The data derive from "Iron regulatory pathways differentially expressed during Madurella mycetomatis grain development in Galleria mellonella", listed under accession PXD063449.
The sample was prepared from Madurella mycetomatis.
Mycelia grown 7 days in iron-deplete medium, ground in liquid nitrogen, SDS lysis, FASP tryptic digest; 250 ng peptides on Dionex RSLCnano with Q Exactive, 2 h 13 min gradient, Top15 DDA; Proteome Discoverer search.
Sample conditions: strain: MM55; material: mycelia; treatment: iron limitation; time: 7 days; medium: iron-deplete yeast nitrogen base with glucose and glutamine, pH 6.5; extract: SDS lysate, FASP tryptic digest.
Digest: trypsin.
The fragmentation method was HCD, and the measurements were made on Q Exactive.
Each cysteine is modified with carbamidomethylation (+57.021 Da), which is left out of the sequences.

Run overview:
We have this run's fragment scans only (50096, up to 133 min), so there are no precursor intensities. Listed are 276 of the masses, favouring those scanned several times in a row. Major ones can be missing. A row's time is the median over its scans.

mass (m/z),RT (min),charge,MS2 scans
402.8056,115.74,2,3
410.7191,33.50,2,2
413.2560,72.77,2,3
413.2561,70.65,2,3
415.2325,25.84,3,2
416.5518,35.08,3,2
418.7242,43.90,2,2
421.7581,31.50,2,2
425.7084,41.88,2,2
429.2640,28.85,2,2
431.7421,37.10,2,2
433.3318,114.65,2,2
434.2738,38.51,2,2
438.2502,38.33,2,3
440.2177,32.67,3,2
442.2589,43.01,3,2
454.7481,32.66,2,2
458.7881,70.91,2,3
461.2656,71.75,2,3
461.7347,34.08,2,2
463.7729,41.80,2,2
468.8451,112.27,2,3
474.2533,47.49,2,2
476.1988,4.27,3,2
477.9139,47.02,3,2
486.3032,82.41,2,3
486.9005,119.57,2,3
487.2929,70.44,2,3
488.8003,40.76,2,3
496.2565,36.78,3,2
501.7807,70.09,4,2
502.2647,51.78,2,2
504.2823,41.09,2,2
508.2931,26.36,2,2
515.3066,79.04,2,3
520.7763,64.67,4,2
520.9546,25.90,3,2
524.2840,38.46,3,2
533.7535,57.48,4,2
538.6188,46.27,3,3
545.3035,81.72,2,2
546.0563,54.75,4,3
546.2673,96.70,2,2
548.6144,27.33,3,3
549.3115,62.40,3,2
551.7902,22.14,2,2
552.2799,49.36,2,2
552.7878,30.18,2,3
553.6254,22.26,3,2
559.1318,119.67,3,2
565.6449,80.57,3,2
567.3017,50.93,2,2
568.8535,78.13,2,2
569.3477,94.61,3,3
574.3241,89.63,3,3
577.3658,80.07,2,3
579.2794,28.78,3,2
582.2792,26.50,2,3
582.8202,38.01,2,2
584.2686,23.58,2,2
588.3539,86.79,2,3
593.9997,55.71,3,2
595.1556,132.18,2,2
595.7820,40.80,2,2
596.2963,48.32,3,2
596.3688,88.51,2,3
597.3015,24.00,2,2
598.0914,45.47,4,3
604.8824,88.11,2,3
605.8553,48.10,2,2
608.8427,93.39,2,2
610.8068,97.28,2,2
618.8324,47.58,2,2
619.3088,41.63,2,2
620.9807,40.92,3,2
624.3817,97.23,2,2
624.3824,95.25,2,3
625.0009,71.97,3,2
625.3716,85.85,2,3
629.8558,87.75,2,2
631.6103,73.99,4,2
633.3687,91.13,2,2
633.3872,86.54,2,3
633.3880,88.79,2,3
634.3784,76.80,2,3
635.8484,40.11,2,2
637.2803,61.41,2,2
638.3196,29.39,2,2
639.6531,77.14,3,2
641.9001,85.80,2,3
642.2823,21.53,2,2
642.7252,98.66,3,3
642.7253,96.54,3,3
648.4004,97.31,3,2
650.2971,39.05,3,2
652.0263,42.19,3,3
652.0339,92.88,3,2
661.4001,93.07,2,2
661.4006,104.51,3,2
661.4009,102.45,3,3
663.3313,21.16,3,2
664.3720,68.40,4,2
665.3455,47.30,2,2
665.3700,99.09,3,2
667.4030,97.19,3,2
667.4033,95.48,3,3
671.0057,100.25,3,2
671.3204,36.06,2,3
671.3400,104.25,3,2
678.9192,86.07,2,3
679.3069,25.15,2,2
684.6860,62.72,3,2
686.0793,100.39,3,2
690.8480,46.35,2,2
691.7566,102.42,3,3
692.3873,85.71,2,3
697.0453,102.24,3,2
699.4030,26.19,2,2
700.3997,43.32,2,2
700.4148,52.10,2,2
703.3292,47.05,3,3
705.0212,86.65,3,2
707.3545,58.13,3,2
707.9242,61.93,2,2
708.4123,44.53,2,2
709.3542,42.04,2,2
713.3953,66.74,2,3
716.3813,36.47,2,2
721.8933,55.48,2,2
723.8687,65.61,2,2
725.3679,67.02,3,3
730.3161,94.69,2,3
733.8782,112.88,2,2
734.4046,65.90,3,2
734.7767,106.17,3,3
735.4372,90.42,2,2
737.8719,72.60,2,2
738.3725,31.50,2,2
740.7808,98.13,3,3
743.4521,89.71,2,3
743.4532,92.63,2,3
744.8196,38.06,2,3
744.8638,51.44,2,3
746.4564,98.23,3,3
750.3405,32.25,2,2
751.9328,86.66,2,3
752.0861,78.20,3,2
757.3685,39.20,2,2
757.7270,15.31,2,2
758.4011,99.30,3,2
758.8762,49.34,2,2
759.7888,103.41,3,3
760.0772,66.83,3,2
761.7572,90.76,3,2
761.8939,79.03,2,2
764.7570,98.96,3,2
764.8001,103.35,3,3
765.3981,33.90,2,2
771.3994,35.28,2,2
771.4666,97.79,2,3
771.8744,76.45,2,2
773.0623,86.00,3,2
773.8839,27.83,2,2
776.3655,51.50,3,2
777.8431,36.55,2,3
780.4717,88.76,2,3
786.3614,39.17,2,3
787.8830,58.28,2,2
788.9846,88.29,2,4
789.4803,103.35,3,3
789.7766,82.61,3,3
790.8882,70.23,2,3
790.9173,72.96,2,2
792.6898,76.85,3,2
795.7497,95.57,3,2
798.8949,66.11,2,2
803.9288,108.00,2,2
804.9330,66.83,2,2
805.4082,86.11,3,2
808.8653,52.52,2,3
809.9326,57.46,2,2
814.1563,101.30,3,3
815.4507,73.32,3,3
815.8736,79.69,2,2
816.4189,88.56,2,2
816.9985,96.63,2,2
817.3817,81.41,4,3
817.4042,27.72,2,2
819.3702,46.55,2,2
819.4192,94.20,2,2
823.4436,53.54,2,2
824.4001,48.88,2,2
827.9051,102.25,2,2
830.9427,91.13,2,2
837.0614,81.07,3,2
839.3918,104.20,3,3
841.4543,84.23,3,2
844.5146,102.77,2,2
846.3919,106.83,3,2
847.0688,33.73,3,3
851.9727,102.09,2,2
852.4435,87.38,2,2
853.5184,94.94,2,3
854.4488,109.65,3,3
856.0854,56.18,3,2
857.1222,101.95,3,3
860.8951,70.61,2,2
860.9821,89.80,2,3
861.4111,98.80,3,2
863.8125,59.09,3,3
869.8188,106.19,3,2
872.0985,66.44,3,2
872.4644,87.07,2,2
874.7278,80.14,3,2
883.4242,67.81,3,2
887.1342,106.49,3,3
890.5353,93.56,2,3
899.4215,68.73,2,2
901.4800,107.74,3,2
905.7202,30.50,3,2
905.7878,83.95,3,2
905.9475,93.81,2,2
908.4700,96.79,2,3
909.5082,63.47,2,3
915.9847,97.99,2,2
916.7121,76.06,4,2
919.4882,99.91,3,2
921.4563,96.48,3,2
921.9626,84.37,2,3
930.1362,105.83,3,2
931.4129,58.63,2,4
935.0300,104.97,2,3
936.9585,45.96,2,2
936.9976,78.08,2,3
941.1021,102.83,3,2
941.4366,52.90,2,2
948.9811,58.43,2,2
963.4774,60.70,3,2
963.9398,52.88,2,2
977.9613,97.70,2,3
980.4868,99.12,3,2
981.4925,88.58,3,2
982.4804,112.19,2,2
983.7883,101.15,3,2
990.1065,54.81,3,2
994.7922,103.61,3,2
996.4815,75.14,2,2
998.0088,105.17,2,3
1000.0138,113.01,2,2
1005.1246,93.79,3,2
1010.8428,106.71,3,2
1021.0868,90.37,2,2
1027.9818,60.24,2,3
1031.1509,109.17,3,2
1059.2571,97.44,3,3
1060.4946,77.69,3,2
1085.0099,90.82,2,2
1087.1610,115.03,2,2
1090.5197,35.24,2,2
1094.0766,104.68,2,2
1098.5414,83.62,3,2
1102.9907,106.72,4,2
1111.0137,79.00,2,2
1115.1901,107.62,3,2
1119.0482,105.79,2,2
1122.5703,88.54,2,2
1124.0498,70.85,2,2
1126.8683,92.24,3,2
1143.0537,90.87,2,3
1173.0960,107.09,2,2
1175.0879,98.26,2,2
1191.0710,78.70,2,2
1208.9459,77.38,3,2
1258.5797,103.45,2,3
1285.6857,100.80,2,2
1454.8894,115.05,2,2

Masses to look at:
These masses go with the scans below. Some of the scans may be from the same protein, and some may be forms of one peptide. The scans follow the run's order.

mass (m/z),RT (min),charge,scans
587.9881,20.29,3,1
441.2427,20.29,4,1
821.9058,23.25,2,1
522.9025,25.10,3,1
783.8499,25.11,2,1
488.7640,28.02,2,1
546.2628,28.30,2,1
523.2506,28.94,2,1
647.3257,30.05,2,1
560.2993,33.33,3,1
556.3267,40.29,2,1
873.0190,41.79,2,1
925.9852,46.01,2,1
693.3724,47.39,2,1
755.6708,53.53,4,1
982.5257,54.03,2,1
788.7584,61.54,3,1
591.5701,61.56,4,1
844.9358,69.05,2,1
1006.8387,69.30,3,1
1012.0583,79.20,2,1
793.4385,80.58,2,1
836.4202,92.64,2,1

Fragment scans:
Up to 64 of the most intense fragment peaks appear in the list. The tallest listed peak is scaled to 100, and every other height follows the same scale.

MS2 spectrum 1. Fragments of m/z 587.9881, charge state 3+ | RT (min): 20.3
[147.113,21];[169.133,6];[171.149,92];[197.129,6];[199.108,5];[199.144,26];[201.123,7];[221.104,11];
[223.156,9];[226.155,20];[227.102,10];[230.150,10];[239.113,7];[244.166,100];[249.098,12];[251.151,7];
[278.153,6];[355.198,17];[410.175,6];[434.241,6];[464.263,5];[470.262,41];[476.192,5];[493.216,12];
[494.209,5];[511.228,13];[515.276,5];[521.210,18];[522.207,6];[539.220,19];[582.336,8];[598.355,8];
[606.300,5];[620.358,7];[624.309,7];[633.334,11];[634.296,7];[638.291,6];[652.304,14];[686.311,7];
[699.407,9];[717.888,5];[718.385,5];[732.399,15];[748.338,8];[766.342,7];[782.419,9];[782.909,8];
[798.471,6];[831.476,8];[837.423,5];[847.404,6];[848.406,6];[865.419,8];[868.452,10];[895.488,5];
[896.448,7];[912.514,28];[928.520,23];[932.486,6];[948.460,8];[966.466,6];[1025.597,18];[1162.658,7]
Fragment matches: {"y1": 147.113, "y2": 244.166, "y4": 470.262, "y5": 598.355, "y6": 699.407, "y7": 798.471, "y8": 912.514, "y9": 1025.597, "y10": 1162.658, "y13^2": 717.888, "b2": 199.144, "y2-H2O": 226.155, "y3-H2O": 355.198, "y8-NH3": 895.488, "a2": 171.149, "int(PE-CO)": 199.108, "int(VT)": 201.123, "int(TH-H2O)": 221.104, "int(HI-CO)": 223.156, "int(PE)": 227.102, "int(TK)": 230.150, "int(TH)": 239.113, "int(HI)": 251.151, "int(GNTH)": 410.175, "int(HINV)": 464.263, "y13^2+i": 718.385}
Rank 1: VVEGNTHINVTKPEPK
Chance of being right: 99%
Next best: nothing close
From: Ribosome-associated complex subunit SSZ1 (MMYC01_204922, A0A175W4I8)

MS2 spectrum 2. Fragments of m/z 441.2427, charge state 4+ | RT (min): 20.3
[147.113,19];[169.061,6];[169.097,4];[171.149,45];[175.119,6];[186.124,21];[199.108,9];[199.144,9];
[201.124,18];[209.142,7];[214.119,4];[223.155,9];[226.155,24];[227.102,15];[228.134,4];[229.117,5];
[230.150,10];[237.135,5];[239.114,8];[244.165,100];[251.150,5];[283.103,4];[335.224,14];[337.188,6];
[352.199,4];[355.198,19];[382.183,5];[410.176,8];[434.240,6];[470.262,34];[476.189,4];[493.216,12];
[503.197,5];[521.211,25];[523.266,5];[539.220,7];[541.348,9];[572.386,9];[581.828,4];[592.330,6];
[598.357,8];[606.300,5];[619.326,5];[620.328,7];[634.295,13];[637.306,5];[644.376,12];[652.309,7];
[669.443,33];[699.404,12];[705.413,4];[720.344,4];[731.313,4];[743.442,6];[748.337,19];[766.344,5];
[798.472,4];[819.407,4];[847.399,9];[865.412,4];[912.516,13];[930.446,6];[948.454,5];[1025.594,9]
Same neutral mass as scan 1, at another charge and at about the same time. Shared peaks include that scan's y1, y2, y4, y5, y6, y7, y8 and y9.
Fragment matches: {"y1": 147.113, "y2": 244.165, "y4": 470.262, "y5": 598.357, "y6": 699.404, "y7": 798.472, "y8": 912.516, "y9": 1025.594, "y10^2": 581.828, "b2": 199.144, "y2-H2O": 226.155, "y3-H2O": 355.198, "a2": 171.149, "int(THI)": 352.199, "int(GNTH)": 410.176}
Rank 1: VVEGNTHINVTKPEPK
Chance of being right: 99%
Next best: nothing close
From: Ribosome-associated complex subunit SSZ1 (MMYC01_204922, A0A175W4I8)

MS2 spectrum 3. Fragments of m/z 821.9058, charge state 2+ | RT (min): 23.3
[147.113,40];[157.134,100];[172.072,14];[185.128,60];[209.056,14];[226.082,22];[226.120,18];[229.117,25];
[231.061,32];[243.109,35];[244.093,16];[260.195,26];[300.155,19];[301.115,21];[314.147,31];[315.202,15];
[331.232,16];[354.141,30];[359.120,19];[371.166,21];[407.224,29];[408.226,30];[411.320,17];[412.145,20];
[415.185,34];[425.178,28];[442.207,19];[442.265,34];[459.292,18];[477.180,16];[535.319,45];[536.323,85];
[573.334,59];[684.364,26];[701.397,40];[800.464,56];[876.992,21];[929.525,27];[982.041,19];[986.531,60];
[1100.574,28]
Fragment matches: {"y1": 147.113, "y2": 260.195, "y3": 331.232, "y4": 459.292, "y5": 573.334, "y6": 701.397, "y7": 800.464, "y9": 986.531, "y10": 1100.574, "b2": 185.128, "b3": 300.155, "b4": 415.185, "y4-NH3": 442.265, "y6-NH3": 684.364, "a2": 157.134, "int(NG)": 172.072, "int(LD)": 229.117, "int(DD)": 231.061, "int(QN)": 243.109, "int(DQ)": 244.093, "int(NGE)": 301.115, "int(NQA)": 314.147, "int(DDQ)": 359.120, "int(QNQ)": 371.166, "int(QNQA)": 442.207}
Rank 1: ALDDQNGEVQNQAIK
Chance of being right: 99%
Next best: nothing close
From: Cullin-associated NEDD8-dissociated protein 1, C-terminal part (MMYC01_205763, A0A175W2L0)

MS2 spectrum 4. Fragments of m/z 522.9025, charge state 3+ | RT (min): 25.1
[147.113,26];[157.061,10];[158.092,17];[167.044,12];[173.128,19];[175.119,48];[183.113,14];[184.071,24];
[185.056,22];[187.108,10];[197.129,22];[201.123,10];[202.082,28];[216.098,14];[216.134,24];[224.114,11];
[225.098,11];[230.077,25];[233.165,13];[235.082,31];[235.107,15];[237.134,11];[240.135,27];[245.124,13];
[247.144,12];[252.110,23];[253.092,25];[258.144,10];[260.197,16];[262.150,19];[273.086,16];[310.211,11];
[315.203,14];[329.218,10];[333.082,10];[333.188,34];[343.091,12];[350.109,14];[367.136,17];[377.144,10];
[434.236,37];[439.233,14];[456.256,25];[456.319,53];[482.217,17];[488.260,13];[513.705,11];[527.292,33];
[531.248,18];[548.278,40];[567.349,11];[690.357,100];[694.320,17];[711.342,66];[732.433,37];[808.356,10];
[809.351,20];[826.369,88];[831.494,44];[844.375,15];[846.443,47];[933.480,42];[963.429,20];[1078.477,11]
Fragment matches: {"y1": 175.119, "y2": 262.150, "y3": 333.188, "y4": 434.236, "y5": 548.278, "y6": 711.342, "y7": 826.369, "y8": 963.429, "y8^2": 482.217, "b2": 230.077, "b3": 377.144, "y1-NH3": 158.092, "y2-NH3": 245.124, "y5-NH3": 531.248, "y6-NH3": 694.320, "y7-H2O": 808.356, "a2": 202.082, "int(NHD)": 367.136}
Rank 1: NDFLNHDYNTASR
Chance of being right: 99%
Next best: nothing close
From: Cullin-associated NEDD8-dissociated protein 1, C-terminal part (MMYC01_205763, A0A175W2L0)

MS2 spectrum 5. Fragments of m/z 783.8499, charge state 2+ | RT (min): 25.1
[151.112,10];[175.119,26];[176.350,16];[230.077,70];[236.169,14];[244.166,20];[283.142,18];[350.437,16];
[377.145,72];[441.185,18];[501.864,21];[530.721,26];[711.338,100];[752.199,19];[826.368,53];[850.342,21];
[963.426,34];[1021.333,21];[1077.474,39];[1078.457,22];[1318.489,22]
Same neutral mass as scan 4, at another charge and at about the same time. Recurring here: scan 4's b2, b3, y1, y6, y7 and y8.
Fragment matches: {"y1": 175.119, "y6": 711.338, "y7": 826.368, "y8": 963.426, "y9": 1077.474, "b2": 230.077, "b3": 377.145, "y9-NH3^2": 530.721}
Rank 1: NDFLNHDYNTASR
Chance of being right: 99%
Next best: nothing close
From: Cullin-associated NEDD8-dissociated protein 1, C-terminal part (MMYC01_205763, A0A175W2L0)

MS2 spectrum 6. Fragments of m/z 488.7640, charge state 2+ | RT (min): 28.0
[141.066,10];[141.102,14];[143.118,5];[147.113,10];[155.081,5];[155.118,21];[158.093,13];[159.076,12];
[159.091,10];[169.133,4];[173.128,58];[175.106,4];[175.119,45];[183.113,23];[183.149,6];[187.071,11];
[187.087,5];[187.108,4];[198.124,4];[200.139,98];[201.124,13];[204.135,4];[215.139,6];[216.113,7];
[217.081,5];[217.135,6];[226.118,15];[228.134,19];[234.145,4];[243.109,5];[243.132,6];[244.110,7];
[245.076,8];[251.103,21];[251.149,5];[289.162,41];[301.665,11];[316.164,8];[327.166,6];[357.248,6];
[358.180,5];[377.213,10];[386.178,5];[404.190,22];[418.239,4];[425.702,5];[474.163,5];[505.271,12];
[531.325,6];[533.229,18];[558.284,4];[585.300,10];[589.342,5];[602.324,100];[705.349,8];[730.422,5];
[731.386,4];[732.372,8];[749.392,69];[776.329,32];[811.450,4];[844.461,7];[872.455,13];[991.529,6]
Fragment matches: {"y1": 175.119, "y3": 377.213, "y4": 505.271, "y5": 602.324, "y5^2": 301.665, "y6": 749.392, "b2": 228.134, "y1-NH3": 158.093, "y5-NH3": 585.300, "y6-H2O": 731.386, "y6-NH3": 732.372, "y7-H2O": 844.461, "a2": 200.139, "int(PQ-CO)": 198.124, "int(PQ)": 226.118, "int(PQT)": 327.166}
Rank 1: NIFPQTTR
Chance of being right: 80%
Next best: nothing close
From: Ribosome-associated complex subunit SSZ1 (MMYC01_204922, A0A175W4I8), if the peptide is right

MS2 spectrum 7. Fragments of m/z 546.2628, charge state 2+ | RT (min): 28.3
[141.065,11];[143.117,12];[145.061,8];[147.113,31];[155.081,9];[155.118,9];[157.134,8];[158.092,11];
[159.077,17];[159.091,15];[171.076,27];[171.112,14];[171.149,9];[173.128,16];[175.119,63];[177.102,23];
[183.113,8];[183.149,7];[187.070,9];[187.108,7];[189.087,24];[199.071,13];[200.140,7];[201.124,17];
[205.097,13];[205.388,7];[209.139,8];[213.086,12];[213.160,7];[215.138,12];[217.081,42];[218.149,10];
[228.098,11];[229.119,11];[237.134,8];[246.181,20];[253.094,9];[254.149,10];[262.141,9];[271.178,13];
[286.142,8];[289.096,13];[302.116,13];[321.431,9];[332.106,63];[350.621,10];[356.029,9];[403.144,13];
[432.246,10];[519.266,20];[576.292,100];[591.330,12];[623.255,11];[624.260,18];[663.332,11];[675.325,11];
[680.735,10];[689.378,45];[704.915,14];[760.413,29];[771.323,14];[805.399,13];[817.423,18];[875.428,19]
Fragment matches: {"y1": 175.119, "y4": 519.266, "y5": 576.292, "y6": 689.378, "y7": 760.413, "y8": 875.428, "b2": 217.081, "b3": 332.106, "b4": 403.144, "y1-NH3": 158.092, "y2-NH3": 271.178, "b2-H2O": 199.071, "a2": 189.087, "int(IG-CO)": 143.117, "int(DA-CO)": 159.077, "int(IG)": 171.112, "int(DA)": 187.070, "int(GAC)": 289.096}
Rank 1: TDDAIGACLR
Chance of being right: 99%
Next best: nothing close
From: Cullin-associated NEDD8-dissociated protein 1, C-terminal part (MMYC01_205763, A0A175W2L0)

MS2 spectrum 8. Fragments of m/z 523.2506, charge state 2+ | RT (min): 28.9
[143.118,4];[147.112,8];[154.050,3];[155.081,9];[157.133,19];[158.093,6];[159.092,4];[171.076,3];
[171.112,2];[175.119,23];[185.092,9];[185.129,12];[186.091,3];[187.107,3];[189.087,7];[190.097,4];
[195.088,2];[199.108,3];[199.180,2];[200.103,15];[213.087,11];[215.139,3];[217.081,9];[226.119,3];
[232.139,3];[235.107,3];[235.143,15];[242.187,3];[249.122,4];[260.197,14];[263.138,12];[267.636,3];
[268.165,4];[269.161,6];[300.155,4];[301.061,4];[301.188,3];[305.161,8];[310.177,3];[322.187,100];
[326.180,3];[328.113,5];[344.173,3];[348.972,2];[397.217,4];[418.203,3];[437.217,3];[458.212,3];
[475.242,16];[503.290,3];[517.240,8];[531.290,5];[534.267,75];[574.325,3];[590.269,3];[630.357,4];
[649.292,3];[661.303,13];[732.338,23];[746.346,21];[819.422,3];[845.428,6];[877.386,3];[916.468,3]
Fragment matches: {"y1": 175.119, "y2": 322.187, "y3": 437.217, "y4": 534.267, "y4^2": 267.636, "y5": 649.292, "y6": 746.346, "b2": 185.129, "b3": 300.155, "y1-NH3": 158.093, "y2-NH3": 305.161, "y4-NH3": 517.240, "a2": 157.133, "int(DP-CO)": 185.092, "int(DP)": 213.087, "int(DPD)": 328.113}
Rank 1: IADPDPDFR
Chance of being right: 99%
Next best: nothing close
From: Cullin-associated NEDD8-dissociated protein 1, C-terminal part (MMYC01_205763, A0A175W2L0)

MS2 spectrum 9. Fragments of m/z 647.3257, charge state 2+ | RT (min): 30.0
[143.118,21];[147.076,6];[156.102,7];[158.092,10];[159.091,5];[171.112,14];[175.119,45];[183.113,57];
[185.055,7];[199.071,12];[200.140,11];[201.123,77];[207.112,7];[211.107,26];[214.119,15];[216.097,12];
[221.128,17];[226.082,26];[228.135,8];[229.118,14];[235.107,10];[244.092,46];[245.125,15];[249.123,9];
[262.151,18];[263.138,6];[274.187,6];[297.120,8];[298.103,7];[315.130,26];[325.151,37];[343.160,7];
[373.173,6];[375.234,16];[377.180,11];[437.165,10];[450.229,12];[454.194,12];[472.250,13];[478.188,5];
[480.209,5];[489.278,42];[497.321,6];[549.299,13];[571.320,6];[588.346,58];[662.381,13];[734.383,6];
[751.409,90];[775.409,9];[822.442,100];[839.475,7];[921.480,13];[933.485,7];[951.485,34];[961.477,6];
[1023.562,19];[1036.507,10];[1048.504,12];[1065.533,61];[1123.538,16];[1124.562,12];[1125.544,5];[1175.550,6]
Fragment matches: {"y1": 175.119, "y2": 262.151, "y3": 375.234, "y4": 489.278, "y5": 588.346, "y6": 751.409, "y7": 822.442, "y8": 951.485, "y9": 1065.533, "b2": 229.118, "b3": 343.160, "y1-NH3": 158.092, "y2-NH3": 245.125, "y4-NH3": 472.250, "y5-NH3": 571.320, "y6-NH3": 734.383, "y8-H2O": 933.485, "y9-NH3": 1048.504, "b2-H2O": 211.107, "b3-H2O": 325.151, "b4-H2O": 454.194, "a2": 201.123, "int(NI-CO)": 200.140, "int(AY-CO)": 207.112, "int(VN)": 214.119, "int(NE-CO)": 216.097, "int(NE-H2O)": 226.082, "int(NI)": 228.135, "int(AY)": 235.107, "int(NE)": 244.092, "int(YV)": 263.138, "int(NEA-H2O)": 297.120, "int(NEA)": 315.130, "int(YVN)": 377.180}
Rank 1: EVNEAYVNISR
Chance of being right: 99%
Next best: nothing close
From: Cullin-associated NEDD8-dissociated protein 1, C-terminal part (MMYC01_205763, A0A175W2L0)

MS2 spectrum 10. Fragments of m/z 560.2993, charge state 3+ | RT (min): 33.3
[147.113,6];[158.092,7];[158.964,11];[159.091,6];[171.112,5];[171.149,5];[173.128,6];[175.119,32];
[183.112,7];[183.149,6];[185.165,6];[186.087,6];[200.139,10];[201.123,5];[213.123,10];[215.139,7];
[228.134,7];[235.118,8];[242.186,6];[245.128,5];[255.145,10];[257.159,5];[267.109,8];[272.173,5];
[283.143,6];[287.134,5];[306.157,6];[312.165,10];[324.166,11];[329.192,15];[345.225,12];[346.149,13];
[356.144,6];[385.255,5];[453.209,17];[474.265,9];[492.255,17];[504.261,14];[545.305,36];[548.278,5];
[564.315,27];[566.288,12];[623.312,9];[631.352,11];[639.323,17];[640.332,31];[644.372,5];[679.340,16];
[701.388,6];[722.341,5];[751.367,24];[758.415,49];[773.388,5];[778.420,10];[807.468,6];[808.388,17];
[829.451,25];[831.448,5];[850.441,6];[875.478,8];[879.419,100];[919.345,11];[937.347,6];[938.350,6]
Fragment matches: {"y1": 175.119, "y3": 345.225, "y4": 474.265, "y5": 545.305, "y6": 644.372, "y7": 701.388, "y8": 758.415, "y9": 829.451, "b3": 324.166, "b4": 453.209, "b5": 566.288, "b6": 623.312, "b7": 751.367, "b8": 850.441, "y1-NH3": 158.092, "b3-H2O": 306.157, "b5-H2O": 548.278, "int(AGG)": 186.087, "int(VAG)": 228.134}
Rank 1: SVHELGQVAGGVAEVAR
Chance of being right: 99%
Next best: nothing close
From: UDP-galactose transporter (MMYC01_208259, A0A175VX10)
Likely also present: HPEEVDDDVFYGPR, 3+, precursor 558.92. Ions: b2 235.118, y2 272.173, y3 329.192, y4 492.255, y5 639.323, b8 937.347

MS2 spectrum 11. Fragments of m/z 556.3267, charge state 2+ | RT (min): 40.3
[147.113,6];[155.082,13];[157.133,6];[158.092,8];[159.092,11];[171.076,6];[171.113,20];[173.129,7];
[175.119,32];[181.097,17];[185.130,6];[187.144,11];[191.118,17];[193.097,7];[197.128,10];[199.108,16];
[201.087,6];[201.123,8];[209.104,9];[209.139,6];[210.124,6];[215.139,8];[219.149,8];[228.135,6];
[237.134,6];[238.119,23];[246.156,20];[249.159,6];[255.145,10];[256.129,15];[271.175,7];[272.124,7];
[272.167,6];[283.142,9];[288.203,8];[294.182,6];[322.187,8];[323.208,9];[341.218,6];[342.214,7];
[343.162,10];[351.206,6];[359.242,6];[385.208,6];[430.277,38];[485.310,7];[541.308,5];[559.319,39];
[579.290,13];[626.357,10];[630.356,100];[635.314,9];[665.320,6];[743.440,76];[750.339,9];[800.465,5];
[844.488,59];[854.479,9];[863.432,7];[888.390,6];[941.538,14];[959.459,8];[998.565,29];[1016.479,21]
Fragment matches: {"y1": 175.119, "y2": 288.203, "y3": 359.242, "y4": 430.277, "y5": 559.319, "y6": 630.356, "y7": 743.440, "y8": 844.488, "y9": 941.538, "y10": 998.565, "b2": 171.113, "y1-NH3": 158.092, "y2-NH3": 271.175, "y3-NH3": 342.214, "y5-H2O": 541.308, "b4-H2O": 351.206, "int(GP)": 155.082, "int(LA-CO)": 157.133, "int(PT-H2O)": 181.097, "int(LA)": 185.130, "int(TL-CO)": 187.144, "int(TL-H2O)": 197.128, "int(PT)": 199.108, "int(AE)": 201.087, "int(TL)": 215.139, "int(GPT-H2O)": 238.119, "int(GPT)": 256.129, "int(AEA)": 272.124, "int(AEAA)": 343.162, "int(LAEA)": 385.208}
Rank 1: IGPTLAEAAIR
Chance of being right: 99%
Next best: nothing close
From: Ribosome-associated complex subunit SSZ1 (MMYC01_204922, A0A175W4I8)

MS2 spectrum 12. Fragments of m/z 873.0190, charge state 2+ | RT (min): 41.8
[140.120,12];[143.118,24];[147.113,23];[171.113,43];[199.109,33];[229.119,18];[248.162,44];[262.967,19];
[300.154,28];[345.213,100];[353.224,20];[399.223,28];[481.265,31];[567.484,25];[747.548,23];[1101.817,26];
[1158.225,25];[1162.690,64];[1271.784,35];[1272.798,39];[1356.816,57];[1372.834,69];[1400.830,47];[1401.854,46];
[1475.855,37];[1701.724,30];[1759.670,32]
Fragment matches: {"y1": 147.113, "y2": 248.162, "y3": 345.213, "y11": 1162.690, "y14": 1475.855, "b2": 171.113, "b4": 399.223, "b14": 1400.830, "a2": 143.118, "a14": 1372.834, "int(TP)": 199.109, "int(VE)": 229.119, "int(VEA)": 300.154}
Rank 1: AVVEALPRPVPGITPTK
Chance of being right: 90%
Next best: nothing close
From: Cullin-associated NEDD8-dissociated protein 1, C-terminal part (MMYC01_205763, A0A175W2L0)

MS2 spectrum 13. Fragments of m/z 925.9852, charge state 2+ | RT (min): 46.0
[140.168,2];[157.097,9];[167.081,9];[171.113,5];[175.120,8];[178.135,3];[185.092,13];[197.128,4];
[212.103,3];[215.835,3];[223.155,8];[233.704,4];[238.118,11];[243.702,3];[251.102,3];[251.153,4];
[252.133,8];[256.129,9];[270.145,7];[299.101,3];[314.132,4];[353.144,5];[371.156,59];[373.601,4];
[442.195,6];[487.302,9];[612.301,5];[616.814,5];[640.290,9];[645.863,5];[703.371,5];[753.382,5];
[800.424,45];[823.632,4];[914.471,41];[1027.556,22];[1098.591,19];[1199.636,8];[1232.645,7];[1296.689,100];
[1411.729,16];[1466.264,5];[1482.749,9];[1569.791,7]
Fragment matches: {"y1": 175.120, "y4": 487.302, "y6": 703.371, "y7": 800.424, "y8": 914.471, "y9": 1027.556, "y10": 1098.591, "y11": 1199.636, "y12": 1296.689, "y13": 1411.729, "y14": 1482.749, "y15": 1569.791, "b8": 753.382, "int(PS-CO)": 157.097, "int(PS-H2O)": 167.081, "int(PS)": 185.092, "int(NP)": 212.103, "int(APS-H2O)": 238.118, "int(PTA-H2O)": 252.133, "int(APS)": 256.129, "int(PTA)": 270.145, "int(PSAD)": 371.156}
Rank 1: LAPSADPTAINPSELQAR
Chance of being right: 99%
Next best: nothing close
From: Ribosome-associated complex subunit SSZ1 (MMYC01_204922, A0A175W4I8)

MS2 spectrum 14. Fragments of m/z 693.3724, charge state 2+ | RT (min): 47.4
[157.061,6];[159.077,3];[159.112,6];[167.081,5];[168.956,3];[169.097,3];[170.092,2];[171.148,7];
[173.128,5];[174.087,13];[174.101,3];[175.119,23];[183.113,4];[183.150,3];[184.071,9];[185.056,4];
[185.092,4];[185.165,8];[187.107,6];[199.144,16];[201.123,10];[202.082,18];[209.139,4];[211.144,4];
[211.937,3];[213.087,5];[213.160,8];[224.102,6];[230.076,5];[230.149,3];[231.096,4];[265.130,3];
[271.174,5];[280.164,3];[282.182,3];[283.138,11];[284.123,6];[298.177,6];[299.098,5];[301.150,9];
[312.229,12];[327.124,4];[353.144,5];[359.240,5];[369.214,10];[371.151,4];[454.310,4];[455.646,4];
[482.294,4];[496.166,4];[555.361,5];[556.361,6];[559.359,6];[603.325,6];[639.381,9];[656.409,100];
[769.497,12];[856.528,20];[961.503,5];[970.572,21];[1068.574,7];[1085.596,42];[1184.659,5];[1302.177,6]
Fragment matches: {"y1": 175.119, "y3": 359.240, "y5": 559.359, "y6": 656.409, "y7": 769.497, "y8": 856.528, "y9": 970.572, "y10": 1085.596, "y11": 1184.659, "b2": 202.082, "b3": 301.150, "y2-NH3": 271.174, "y6-NH3": 639.381, "y10-NH3": 1068.574, "b2-H2O": 184.071, "b2-NH3": 185.056, "b3-H2O": 283.138, "b3-NH3": 284.123, "a2": 174.087, "int(SV-CO)": 159.112, "int(PS-H2O)": 167.081, "int(SV-H2O)": 169.097, "int(SI-CO)": 173.128, "int(SI-H2O)": 183.113, "int(IP-CO)": 183.150, "int(PS)": 185.092, "int(SV)": 187.107, "int(SI)": 201.123, "int(IP)": 211.144, "int(DN)": 230.076, "int(SIP-H2O)": 280.164, "int(SIP)": 298.177, "int(PSLA)": 369.214}
Rank 1: NSVDNSIPSLAIR
Chance of being right: 99%
Next best: nothing close
From: Cullin-associated NEDD8-dissociated protein 1, C-terminal part (MMYC01_205763, A0A175W2L0)

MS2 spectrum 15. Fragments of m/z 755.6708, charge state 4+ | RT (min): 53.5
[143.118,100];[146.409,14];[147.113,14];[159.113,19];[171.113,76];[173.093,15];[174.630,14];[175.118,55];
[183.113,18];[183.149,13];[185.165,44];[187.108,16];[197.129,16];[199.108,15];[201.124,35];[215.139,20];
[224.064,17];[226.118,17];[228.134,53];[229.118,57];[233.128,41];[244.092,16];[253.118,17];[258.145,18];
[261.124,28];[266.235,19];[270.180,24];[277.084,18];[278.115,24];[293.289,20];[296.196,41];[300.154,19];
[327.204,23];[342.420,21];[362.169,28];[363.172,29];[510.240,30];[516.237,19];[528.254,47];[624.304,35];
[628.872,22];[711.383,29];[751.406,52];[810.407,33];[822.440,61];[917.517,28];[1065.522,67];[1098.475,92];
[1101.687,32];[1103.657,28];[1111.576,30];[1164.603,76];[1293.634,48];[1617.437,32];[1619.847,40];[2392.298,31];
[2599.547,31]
Relative to scan 9, this peptide measures about 1726.02 Da heavier. The peaks in common include that scan's y1, y6, y7 and y9.
Fragment matches: {"y1": 175.118, "y6": 751.406, "y7": 822.440, "y9": 1065.522, "y10": 1164.603, "y11": 1293.634, "y12^2": 711.383, "y14": 1619.847, "y25^3": 917.517, "b2": 171.113, "b3": 270.180, "a2": 143.118, "int(VEA)": 300.154, "int(PTK)": 327.204}
Rank 1: AVVEALPRPVPGITPTKEVNEAYVNISR
Chance of being right: 90%
Next best: nothing close
From: Cullin-associated NEDD8-dissociated protein 1, C-terminal part (MMYC01_205763, A0A175W2L0)

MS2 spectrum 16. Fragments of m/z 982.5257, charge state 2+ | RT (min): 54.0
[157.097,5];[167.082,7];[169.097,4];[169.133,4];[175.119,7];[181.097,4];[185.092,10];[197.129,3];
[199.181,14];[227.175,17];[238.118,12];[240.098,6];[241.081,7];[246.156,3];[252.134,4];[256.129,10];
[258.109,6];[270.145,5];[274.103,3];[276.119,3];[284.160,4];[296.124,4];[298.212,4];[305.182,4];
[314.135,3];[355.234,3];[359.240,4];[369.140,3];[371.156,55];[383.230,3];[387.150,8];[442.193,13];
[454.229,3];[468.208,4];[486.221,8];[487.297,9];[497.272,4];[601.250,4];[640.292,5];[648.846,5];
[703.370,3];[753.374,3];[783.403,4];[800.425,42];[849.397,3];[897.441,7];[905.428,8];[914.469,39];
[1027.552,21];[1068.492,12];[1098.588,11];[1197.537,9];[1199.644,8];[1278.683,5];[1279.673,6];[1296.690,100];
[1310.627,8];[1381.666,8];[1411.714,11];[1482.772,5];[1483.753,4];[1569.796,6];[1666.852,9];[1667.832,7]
Compared with scan 13, the neutral mass is about 113.08 Da heavier. Recurring here: scan 13's y7, y8, y9, y10, y11, y12, y13 and y15.
Fragment matches: {"y1": 175.119, "y2": 246.156, "y4": 487.297, "y6": 703.370, "y7": 800.425, "y8": 914.469, "y9": 1027.552, "y10": 1098.588, "y11": 1199.644, "y12": 1296.690, "y12^2": 648.846, "y13": 1411.714, "y15": 1569.796, "y16": 1666.852, "b2": 227.175, "b3": 298.212, "y7-NH3": 783.403, "y8-NH3": 897.441, "y12-H2O": 1278.683, "y12-NH3": 1279.673, "a2": 199.181, "int(PS-CO)": 157.097, "int(PS-H2O)": 167.082, "int(AP)": 169.097, "int(PS)": 185.092, "int(APS-H2O)": 238.118, "int(PTA-H2O)": 252.134, "int(APS)": 256.129, "int(PTA)": 270.145, "int(SAD)": 274.103, "int(DPT-H2O)": 296.124, "int(DPT)": 314.135, "int(PSAD)": 371.156, "int(PTAI)": 383.230, "int(PSADP)": 468.208, "int(PTAIN)": 497.272}
Rank 1: ILAPSADPTAINPSELQAR
Chance of being right: 99%
Next best: nothing close
From: Ribosome-associated complex subunit SSZ1 (MMYC01_204922, A0A175W4I8)

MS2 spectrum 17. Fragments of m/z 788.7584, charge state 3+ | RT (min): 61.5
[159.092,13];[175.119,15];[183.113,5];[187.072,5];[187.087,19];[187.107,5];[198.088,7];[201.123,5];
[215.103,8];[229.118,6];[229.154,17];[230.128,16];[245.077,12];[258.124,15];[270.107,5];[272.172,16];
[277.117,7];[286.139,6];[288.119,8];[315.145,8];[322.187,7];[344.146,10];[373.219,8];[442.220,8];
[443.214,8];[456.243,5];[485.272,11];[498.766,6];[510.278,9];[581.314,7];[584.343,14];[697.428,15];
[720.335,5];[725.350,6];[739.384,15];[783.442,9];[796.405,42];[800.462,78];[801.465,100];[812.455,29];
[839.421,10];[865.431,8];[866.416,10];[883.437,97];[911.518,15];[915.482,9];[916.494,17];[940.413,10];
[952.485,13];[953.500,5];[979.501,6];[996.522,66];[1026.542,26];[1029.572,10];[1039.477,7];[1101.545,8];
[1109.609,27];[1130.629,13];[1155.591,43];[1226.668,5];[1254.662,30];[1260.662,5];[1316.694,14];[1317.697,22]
Fragment matches: {"y1": 175.119, "y2": 272.172, "y3": 373.219, "y4": 510.278, "y5": 581.314, "y7": 739.384, "y8": 796.405, "y9": 883.437, "y9^2": 442.220, "y10": 996.522, "y10^2": 498.766, "y11": 1109.609, "b5": 485.272, "b6": 584.343, "b7": 697.428, "b8": 812.455, "b9": 911.518, "b10": 1026.542, "b11": 1155.591, "b12": 1254.662, "y9-H2O": 865.431, "y9-NH3": 866.416, "y10-NH3": 979.501, "b2-NH3": 183.113, "a12": 1226.668, "int(DV-CO)": 187.107, "int(LS)": 201.123, "int(DV)": 215.103, "int(LD)": 229.118, "int(DE)": 245.077, "int(GLD)": 286.139, "int(VDE)": 344.146, "int(DVLD)": 443.214}
Rank 1: KAGLDVLDVDEVILSGGTAHTPR at M+1
Chance of being right: 99%
Next best: nothing close
From: Ribosome-associated complex subunit SSZ1 (MMYC01_204922, A0A175W4I8)

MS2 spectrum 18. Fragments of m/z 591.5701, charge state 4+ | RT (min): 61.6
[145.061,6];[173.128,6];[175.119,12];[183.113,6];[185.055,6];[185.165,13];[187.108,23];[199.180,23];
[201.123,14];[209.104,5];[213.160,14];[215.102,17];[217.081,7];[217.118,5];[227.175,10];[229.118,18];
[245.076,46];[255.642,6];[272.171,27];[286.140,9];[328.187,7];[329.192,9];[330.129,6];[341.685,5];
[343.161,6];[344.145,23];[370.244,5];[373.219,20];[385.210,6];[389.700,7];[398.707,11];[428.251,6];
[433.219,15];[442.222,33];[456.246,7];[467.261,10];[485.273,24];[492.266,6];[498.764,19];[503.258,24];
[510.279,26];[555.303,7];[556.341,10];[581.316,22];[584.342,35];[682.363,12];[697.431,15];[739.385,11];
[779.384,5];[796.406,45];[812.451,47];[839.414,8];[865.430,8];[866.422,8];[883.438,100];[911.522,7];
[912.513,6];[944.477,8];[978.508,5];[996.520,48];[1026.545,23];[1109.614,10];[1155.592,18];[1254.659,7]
Fragment matches: {"y1": 175.119, "y2": 272.171, "y3": 373.219, "y4": 510.279, "y4^2": 255.642, "y5": 581.316, "y6": 682.363, "y6^2": 341.685, "y7": 739.385, "y8": 796.406, "y8^2": 398.707, "y9": 883.438, "y9^2": 442.222, "y10": 996.520, "y10^2": 498.764, "y11": 1109.614, "y11^2": 555.303, "b4": 370.244, "b5": 485.273, "b6": 584.342, "b7": 697.431, "b8": 812.451, "b9": 911.522, "b10": 1026.545, "b11": 1155.592, "b12": 1254.659, "y4-H2O": 492.266, "y8-NH3": 779.384, "y8-H2O^2": 389.700, "y9-H2O": 865.430, "y9-H2O^2": 433.219, "y10-H2O": 978.508, "b2-NH3": 183.113, "b5-H2O": 467.261, "a6": 556.341, "int(SG)": 145.061, "int(LS-CO)": 173.128, "int(VL-CO)": 185.165, "int(DV-CO)": 187.108, "int(IL-CO)": 199.180, "int(LS)": 201.123, "int(AH)": 209.104, "int(VL)": 213.160, "int(DV)": 215.102, "int(DE-CO)": 217.081, "int(IL)": 227.175, "int(LD)": 229.118, "int(DE)": 245.076, "int(GLD)": 286.140, "int(LDV)": 328.187, "int(DVD)": 330.129, "int(VDE)": 344.145, "int(GLDV)": 385.210}
Rank 1: KAGLDVLDVDEVILSGGTAHTPR
Chance of being right: 99%
Next best: nothing close
From: Ribosome-associated complex subunit SSZ1 (MMYC01_204922, A0A175W4I8)

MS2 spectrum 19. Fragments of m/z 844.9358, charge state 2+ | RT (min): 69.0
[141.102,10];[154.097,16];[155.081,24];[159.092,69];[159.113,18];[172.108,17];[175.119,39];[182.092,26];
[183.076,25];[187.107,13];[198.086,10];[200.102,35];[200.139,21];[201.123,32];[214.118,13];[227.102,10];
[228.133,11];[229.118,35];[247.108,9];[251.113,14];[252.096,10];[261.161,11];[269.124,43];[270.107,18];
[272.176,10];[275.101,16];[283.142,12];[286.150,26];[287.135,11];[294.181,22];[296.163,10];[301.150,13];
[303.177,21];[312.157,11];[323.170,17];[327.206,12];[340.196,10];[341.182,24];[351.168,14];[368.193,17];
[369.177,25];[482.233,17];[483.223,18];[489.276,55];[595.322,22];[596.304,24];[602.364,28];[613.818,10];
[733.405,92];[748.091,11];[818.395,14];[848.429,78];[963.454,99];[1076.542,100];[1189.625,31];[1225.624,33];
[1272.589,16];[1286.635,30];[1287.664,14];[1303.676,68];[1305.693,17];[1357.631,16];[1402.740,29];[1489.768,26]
Fragment matches: {"y1": 175.119, "y2": 303.177, "y4": 489.276, "y5": 602.364, "y6": 733.405, "y7": 848.429, "y8": 963.454, "y8^2": 482.233, "y9": 1076.542, "y10": 1189.625, "y10^2": 595.322, "y11": 1303.676, "y12": 1402.740, "y13": 1489.768, "b2": 200.102, "b3": 287.135, "y2-NH3": 286.150, "y11-NH3": 1286.635, "b2-H2O": 182.092, "b2-NH3": 183.076, "b3-H2O": 269.124, "b3-NH3": 270.107, "b4-H2O": 368.193, "b4-NH3": 369.177, "b5-NH3": 483.223, "b6-NH3": 596.304, "a2": 172.108, "int(SV-CO)": 159.113, "int(SV)": 187.107, "int(NL-CO)": 200.139, "int(IS)": 201.123, "int(VN)": 214.118, "int(NL)": 228.133, "int(LD)": 229.118, "int(SVN-H2O)": 283.142, "int(SVN)": 301.150}
Rank 1: QASVNLLDDMISVQR
Chance of being right: 99%
Next best: nothing close
From: Cullin-associated NEDD8-dissociated protein 1, C-terminal part (MMYC01_205763, A0A175W2L0)

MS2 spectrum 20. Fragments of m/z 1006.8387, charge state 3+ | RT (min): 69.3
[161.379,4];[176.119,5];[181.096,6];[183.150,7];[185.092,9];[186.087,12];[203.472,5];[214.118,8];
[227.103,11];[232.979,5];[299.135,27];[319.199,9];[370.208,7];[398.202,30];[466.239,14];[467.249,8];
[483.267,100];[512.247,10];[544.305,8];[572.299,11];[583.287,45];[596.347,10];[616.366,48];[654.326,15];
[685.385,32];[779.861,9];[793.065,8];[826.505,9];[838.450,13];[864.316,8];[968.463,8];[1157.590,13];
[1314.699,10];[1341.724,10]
Fragment matches: {"y4": 483.267, "y5": 596.347, "y7": 838.450, "y11": 1314.699, "b6": 572.299, "b7": 685.385, "y4-NH3": 466.239, "b4-H2O": 398.202, "a6": 544.305, "int(PE)": 227.103}
Rank 1: KTGEGVIPEFSIDNSQSEFLNQLPPNR at M+2
Chance of being right: 55%
Next best: nothing close
From: Cullin-associated NEDD8-dissociated protein 1, C-terminal part (MMYC01_205763, A0A175W2L0), if the peptide is right

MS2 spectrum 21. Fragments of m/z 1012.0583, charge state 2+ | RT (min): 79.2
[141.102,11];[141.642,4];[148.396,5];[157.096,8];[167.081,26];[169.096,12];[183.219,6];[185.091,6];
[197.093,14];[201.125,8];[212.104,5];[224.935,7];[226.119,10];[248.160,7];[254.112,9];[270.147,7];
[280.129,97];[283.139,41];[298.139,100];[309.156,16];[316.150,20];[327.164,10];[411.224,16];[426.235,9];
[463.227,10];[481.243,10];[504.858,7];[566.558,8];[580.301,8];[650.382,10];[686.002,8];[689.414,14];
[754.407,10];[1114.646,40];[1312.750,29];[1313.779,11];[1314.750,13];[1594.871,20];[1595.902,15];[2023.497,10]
Fragment matches: {"y2": 248.160, "y6": 689.414, "y10": 1114.646, "y12": 1312.750, "y15": 1594.871, "b3": 316.150, "b2-H2O": 197.093, "b3-H2O": 298.139, "b4-H2O": 411.224, "int(PAN)": 283.139, "int(TPQ-H2O)": 309.156, "int(TPQ)": 327.164, "int(PQTV)": 426.235, "int(PANPT)": 481.243}
Rank 1: (ac)-ATTIPANPTPQTVSQLLTK
Chance of being right: 90%
Next best: nothing close
From: Cullin-associated NEDD8-dissociated protein 1, C-terminal part (MMYC01_205763, A0A175W2L0)

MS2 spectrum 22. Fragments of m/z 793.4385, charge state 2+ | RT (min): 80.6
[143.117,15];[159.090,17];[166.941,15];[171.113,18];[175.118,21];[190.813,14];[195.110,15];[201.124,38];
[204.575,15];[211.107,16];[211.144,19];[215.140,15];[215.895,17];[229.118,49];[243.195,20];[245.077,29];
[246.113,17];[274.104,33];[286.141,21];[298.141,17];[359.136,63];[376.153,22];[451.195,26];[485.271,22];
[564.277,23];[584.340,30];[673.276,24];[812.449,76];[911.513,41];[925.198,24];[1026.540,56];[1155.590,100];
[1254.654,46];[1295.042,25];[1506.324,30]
Compared with scan 18, the neutral mass is about 777.39 Da lighter. Recurring here: scan 18's b5, b6, b8, b9, b10, b11 and b12.
Fragment matches: {"b5": 485.271, "b6": 584.340, "b8": 812.449, "b9": 911.513, "b10": 1026.540, "b11": 1155.590, "b12": 1254.654, "y2-H2O": 201.124, "int(GLD)": 286.141}
Rank 1: KAGLDVLDVDEVILS
Chance of being right: 99%
Next best: nothing close
From: Ribosome-associated complex subunit SSZ1 (MMYC01_204922, A0A175W4I8)

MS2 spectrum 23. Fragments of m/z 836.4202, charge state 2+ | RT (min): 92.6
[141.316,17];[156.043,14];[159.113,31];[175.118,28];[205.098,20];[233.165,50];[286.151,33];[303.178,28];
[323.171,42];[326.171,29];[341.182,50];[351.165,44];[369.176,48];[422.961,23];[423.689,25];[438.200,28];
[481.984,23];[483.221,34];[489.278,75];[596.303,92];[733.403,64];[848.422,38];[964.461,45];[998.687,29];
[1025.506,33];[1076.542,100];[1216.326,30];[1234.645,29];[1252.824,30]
Compared with scan 19, the neutral mass is about 17.03 Da lighter. Shared peaks include that scan's y1, y2, y4, y6, y7 and y9.
Fragment matches: {"y1": 175.118, "y2": 303.178, "y4": 489.278, "y6": 733.403, "y7": 848.422, "y9": 1076.542, "b4": 369.176, "b5": 483.221, "b6": 596.303, "y2-NH3": 286.151, "b4-H2O": 351.165, "a4": 341.182}
Rank 1: (pyro)-QASVNLLDDMISVQR
Chance of being right: 99%
Next best: nothing close
From: Cullin-associated NEDD8-dissociated protein 1, C-terminal part (MMYC01_205763, A0A175W2L0)

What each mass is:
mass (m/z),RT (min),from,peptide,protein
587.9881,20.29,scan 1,VVEGNTHINVTKPEPK,Ribosome-associated complex subunit SSZ1 (A0A175W4I8)
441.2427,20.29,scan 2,VVEGNTHINVTKPEPK,Ribosome-associated complex subunit SSZ1 (A0A175W4I8)
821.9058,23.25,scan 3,ALDDQNGEVQNQAIK,"Cullin-associated NEDD8-dissociated protein 1, C-terminal part (A0A175W2L0)"
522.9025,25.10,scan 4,NDFLNHDYNTASR,"Cullin-associated NEDD8-dissociated protein 1, C-terminal part (A0A175W2L0)"
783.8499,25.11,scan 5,NDFLNHDYNTASR,"Cullin-associated NEDD8-dissociated protein 1, C-terminal part (A0A175W2L0)"
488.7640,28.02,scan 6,NIFPQTTR (uncertain),"Ribosome-associated complex subunit SSZ1 (A0A175W4I8), if the peptide is right"
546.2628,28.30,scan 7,TDDAIGACLR,"Cullin-associated NEDD8-dissociated protein 1, C-terminal part (A0A175W2L0)"
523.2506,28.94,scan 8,IADPDPDFR,"Cullin-associated NEDD8-dissociated protein 1, C-terminal part (A0A175W2L0)"
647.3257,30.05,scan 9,EVNEAYVNISR,"Cullin-associated NEDD8-dissociated protein 1, C-terminal part (A0A175W2L0)"
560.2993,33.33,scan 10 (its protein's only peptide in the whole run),SVHELGQVAGGVAEVAR,UDP-galactose transporter (A0A175VX10) (rests on one peptide)
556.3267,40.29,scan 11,IGPTLAEAAIR,Ribosome-associated complex subunit SSZ1 (A0A175W4I8)
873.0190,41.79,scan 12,AVVEALPRPVPGITPTK,"Cullin-associated NEDD8-dissociated protein 1, C-terminal part (A0A175W2L0)"
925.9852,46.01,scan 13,LAPSADPTAINPSELQAR,Ribosome-associated complex subunit SSZ1 (A0A175W4I8)
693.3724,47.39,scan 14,NSVDNSIPSLAIR,"Cullin-associated NEDD8-dissociated protein 1, C-terminal part (A0A175W2L0)"
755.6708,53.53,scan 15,AVVEALPRPVPGITPTKEVNEAYVNISR,"Cullin-associated NEDD8-dissociated protein 1, C-terminal part (A0A175W2L0)"
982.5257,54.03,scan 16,ILAPSADPTAINPSELQAR,Ribosome-associated complex subunit SSZ1 (A0A175W4I8)
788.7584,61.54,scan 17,KAGLDVLDVDEVILSGGTAHTPR at M+1,Ribosome-associated complex subunit SSZ1 (A0A175W4I8)
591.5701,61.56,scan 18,KAGLDVLDVDEVILSGGTAHTPR,Ribosome-associated complex subunit SSZ1 (A0A175W4I8)
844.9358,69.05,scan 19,QASVNLLDDMISVQR,"Cullin-associated NEDD8-dissociated protein 1, C-terminal part (A0A175W2L0)"
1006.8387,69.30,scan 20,KTGEGVIPEFSIDNSQSEFLNQLPPNR at M+2 (uncertain),"Cullin-associated NEDD8-dissociated protein 1, C-terminal part (A0A175W2L0), if the peptide is right"
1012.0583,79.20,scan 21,(ac)-ATTIPANPTPQTVSQLLTK,"Cullin-associated NEDD8-dissociated protein 1, C-terminal part (A0A175W2L0)"
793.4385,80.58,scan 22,KAGLDVLDVDEVILS,Ribosome-associated complex subunit SSZ1 (A0A175W4I8)
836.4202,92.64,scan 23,(pyro)-QASVNLLDDMISVQR,"Cullin-associated NEDD8-dissociated protein 1, C-terminal part (A0A175W2L0)"

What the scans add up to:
- Scans 1, 2, 11, 13, 16, 17, 18 and 22: 6 peptides of Ribosome-associated complex subunit SSZ1 (MMYC01_204922, A0A175W4I8). These scans cover residues 340-362, 377-395, 474-489 and 531-541 of its 580 residues. Scan 6 may belong here too.
- Scans 3, 4, 5, 7, 8, 9, 12, 14, 15, 19, 21 and 23: 10 peptides of Cullin-associated NEDD8-dissociated protein 1, C-terminal part (MMYC01_205763, A0A175W2L0). These scans cover residues 2-29, 45-57, 65-79, 107-147, 339-348 and 550-564 of its 1345 residues. Scan 20 may belong here too.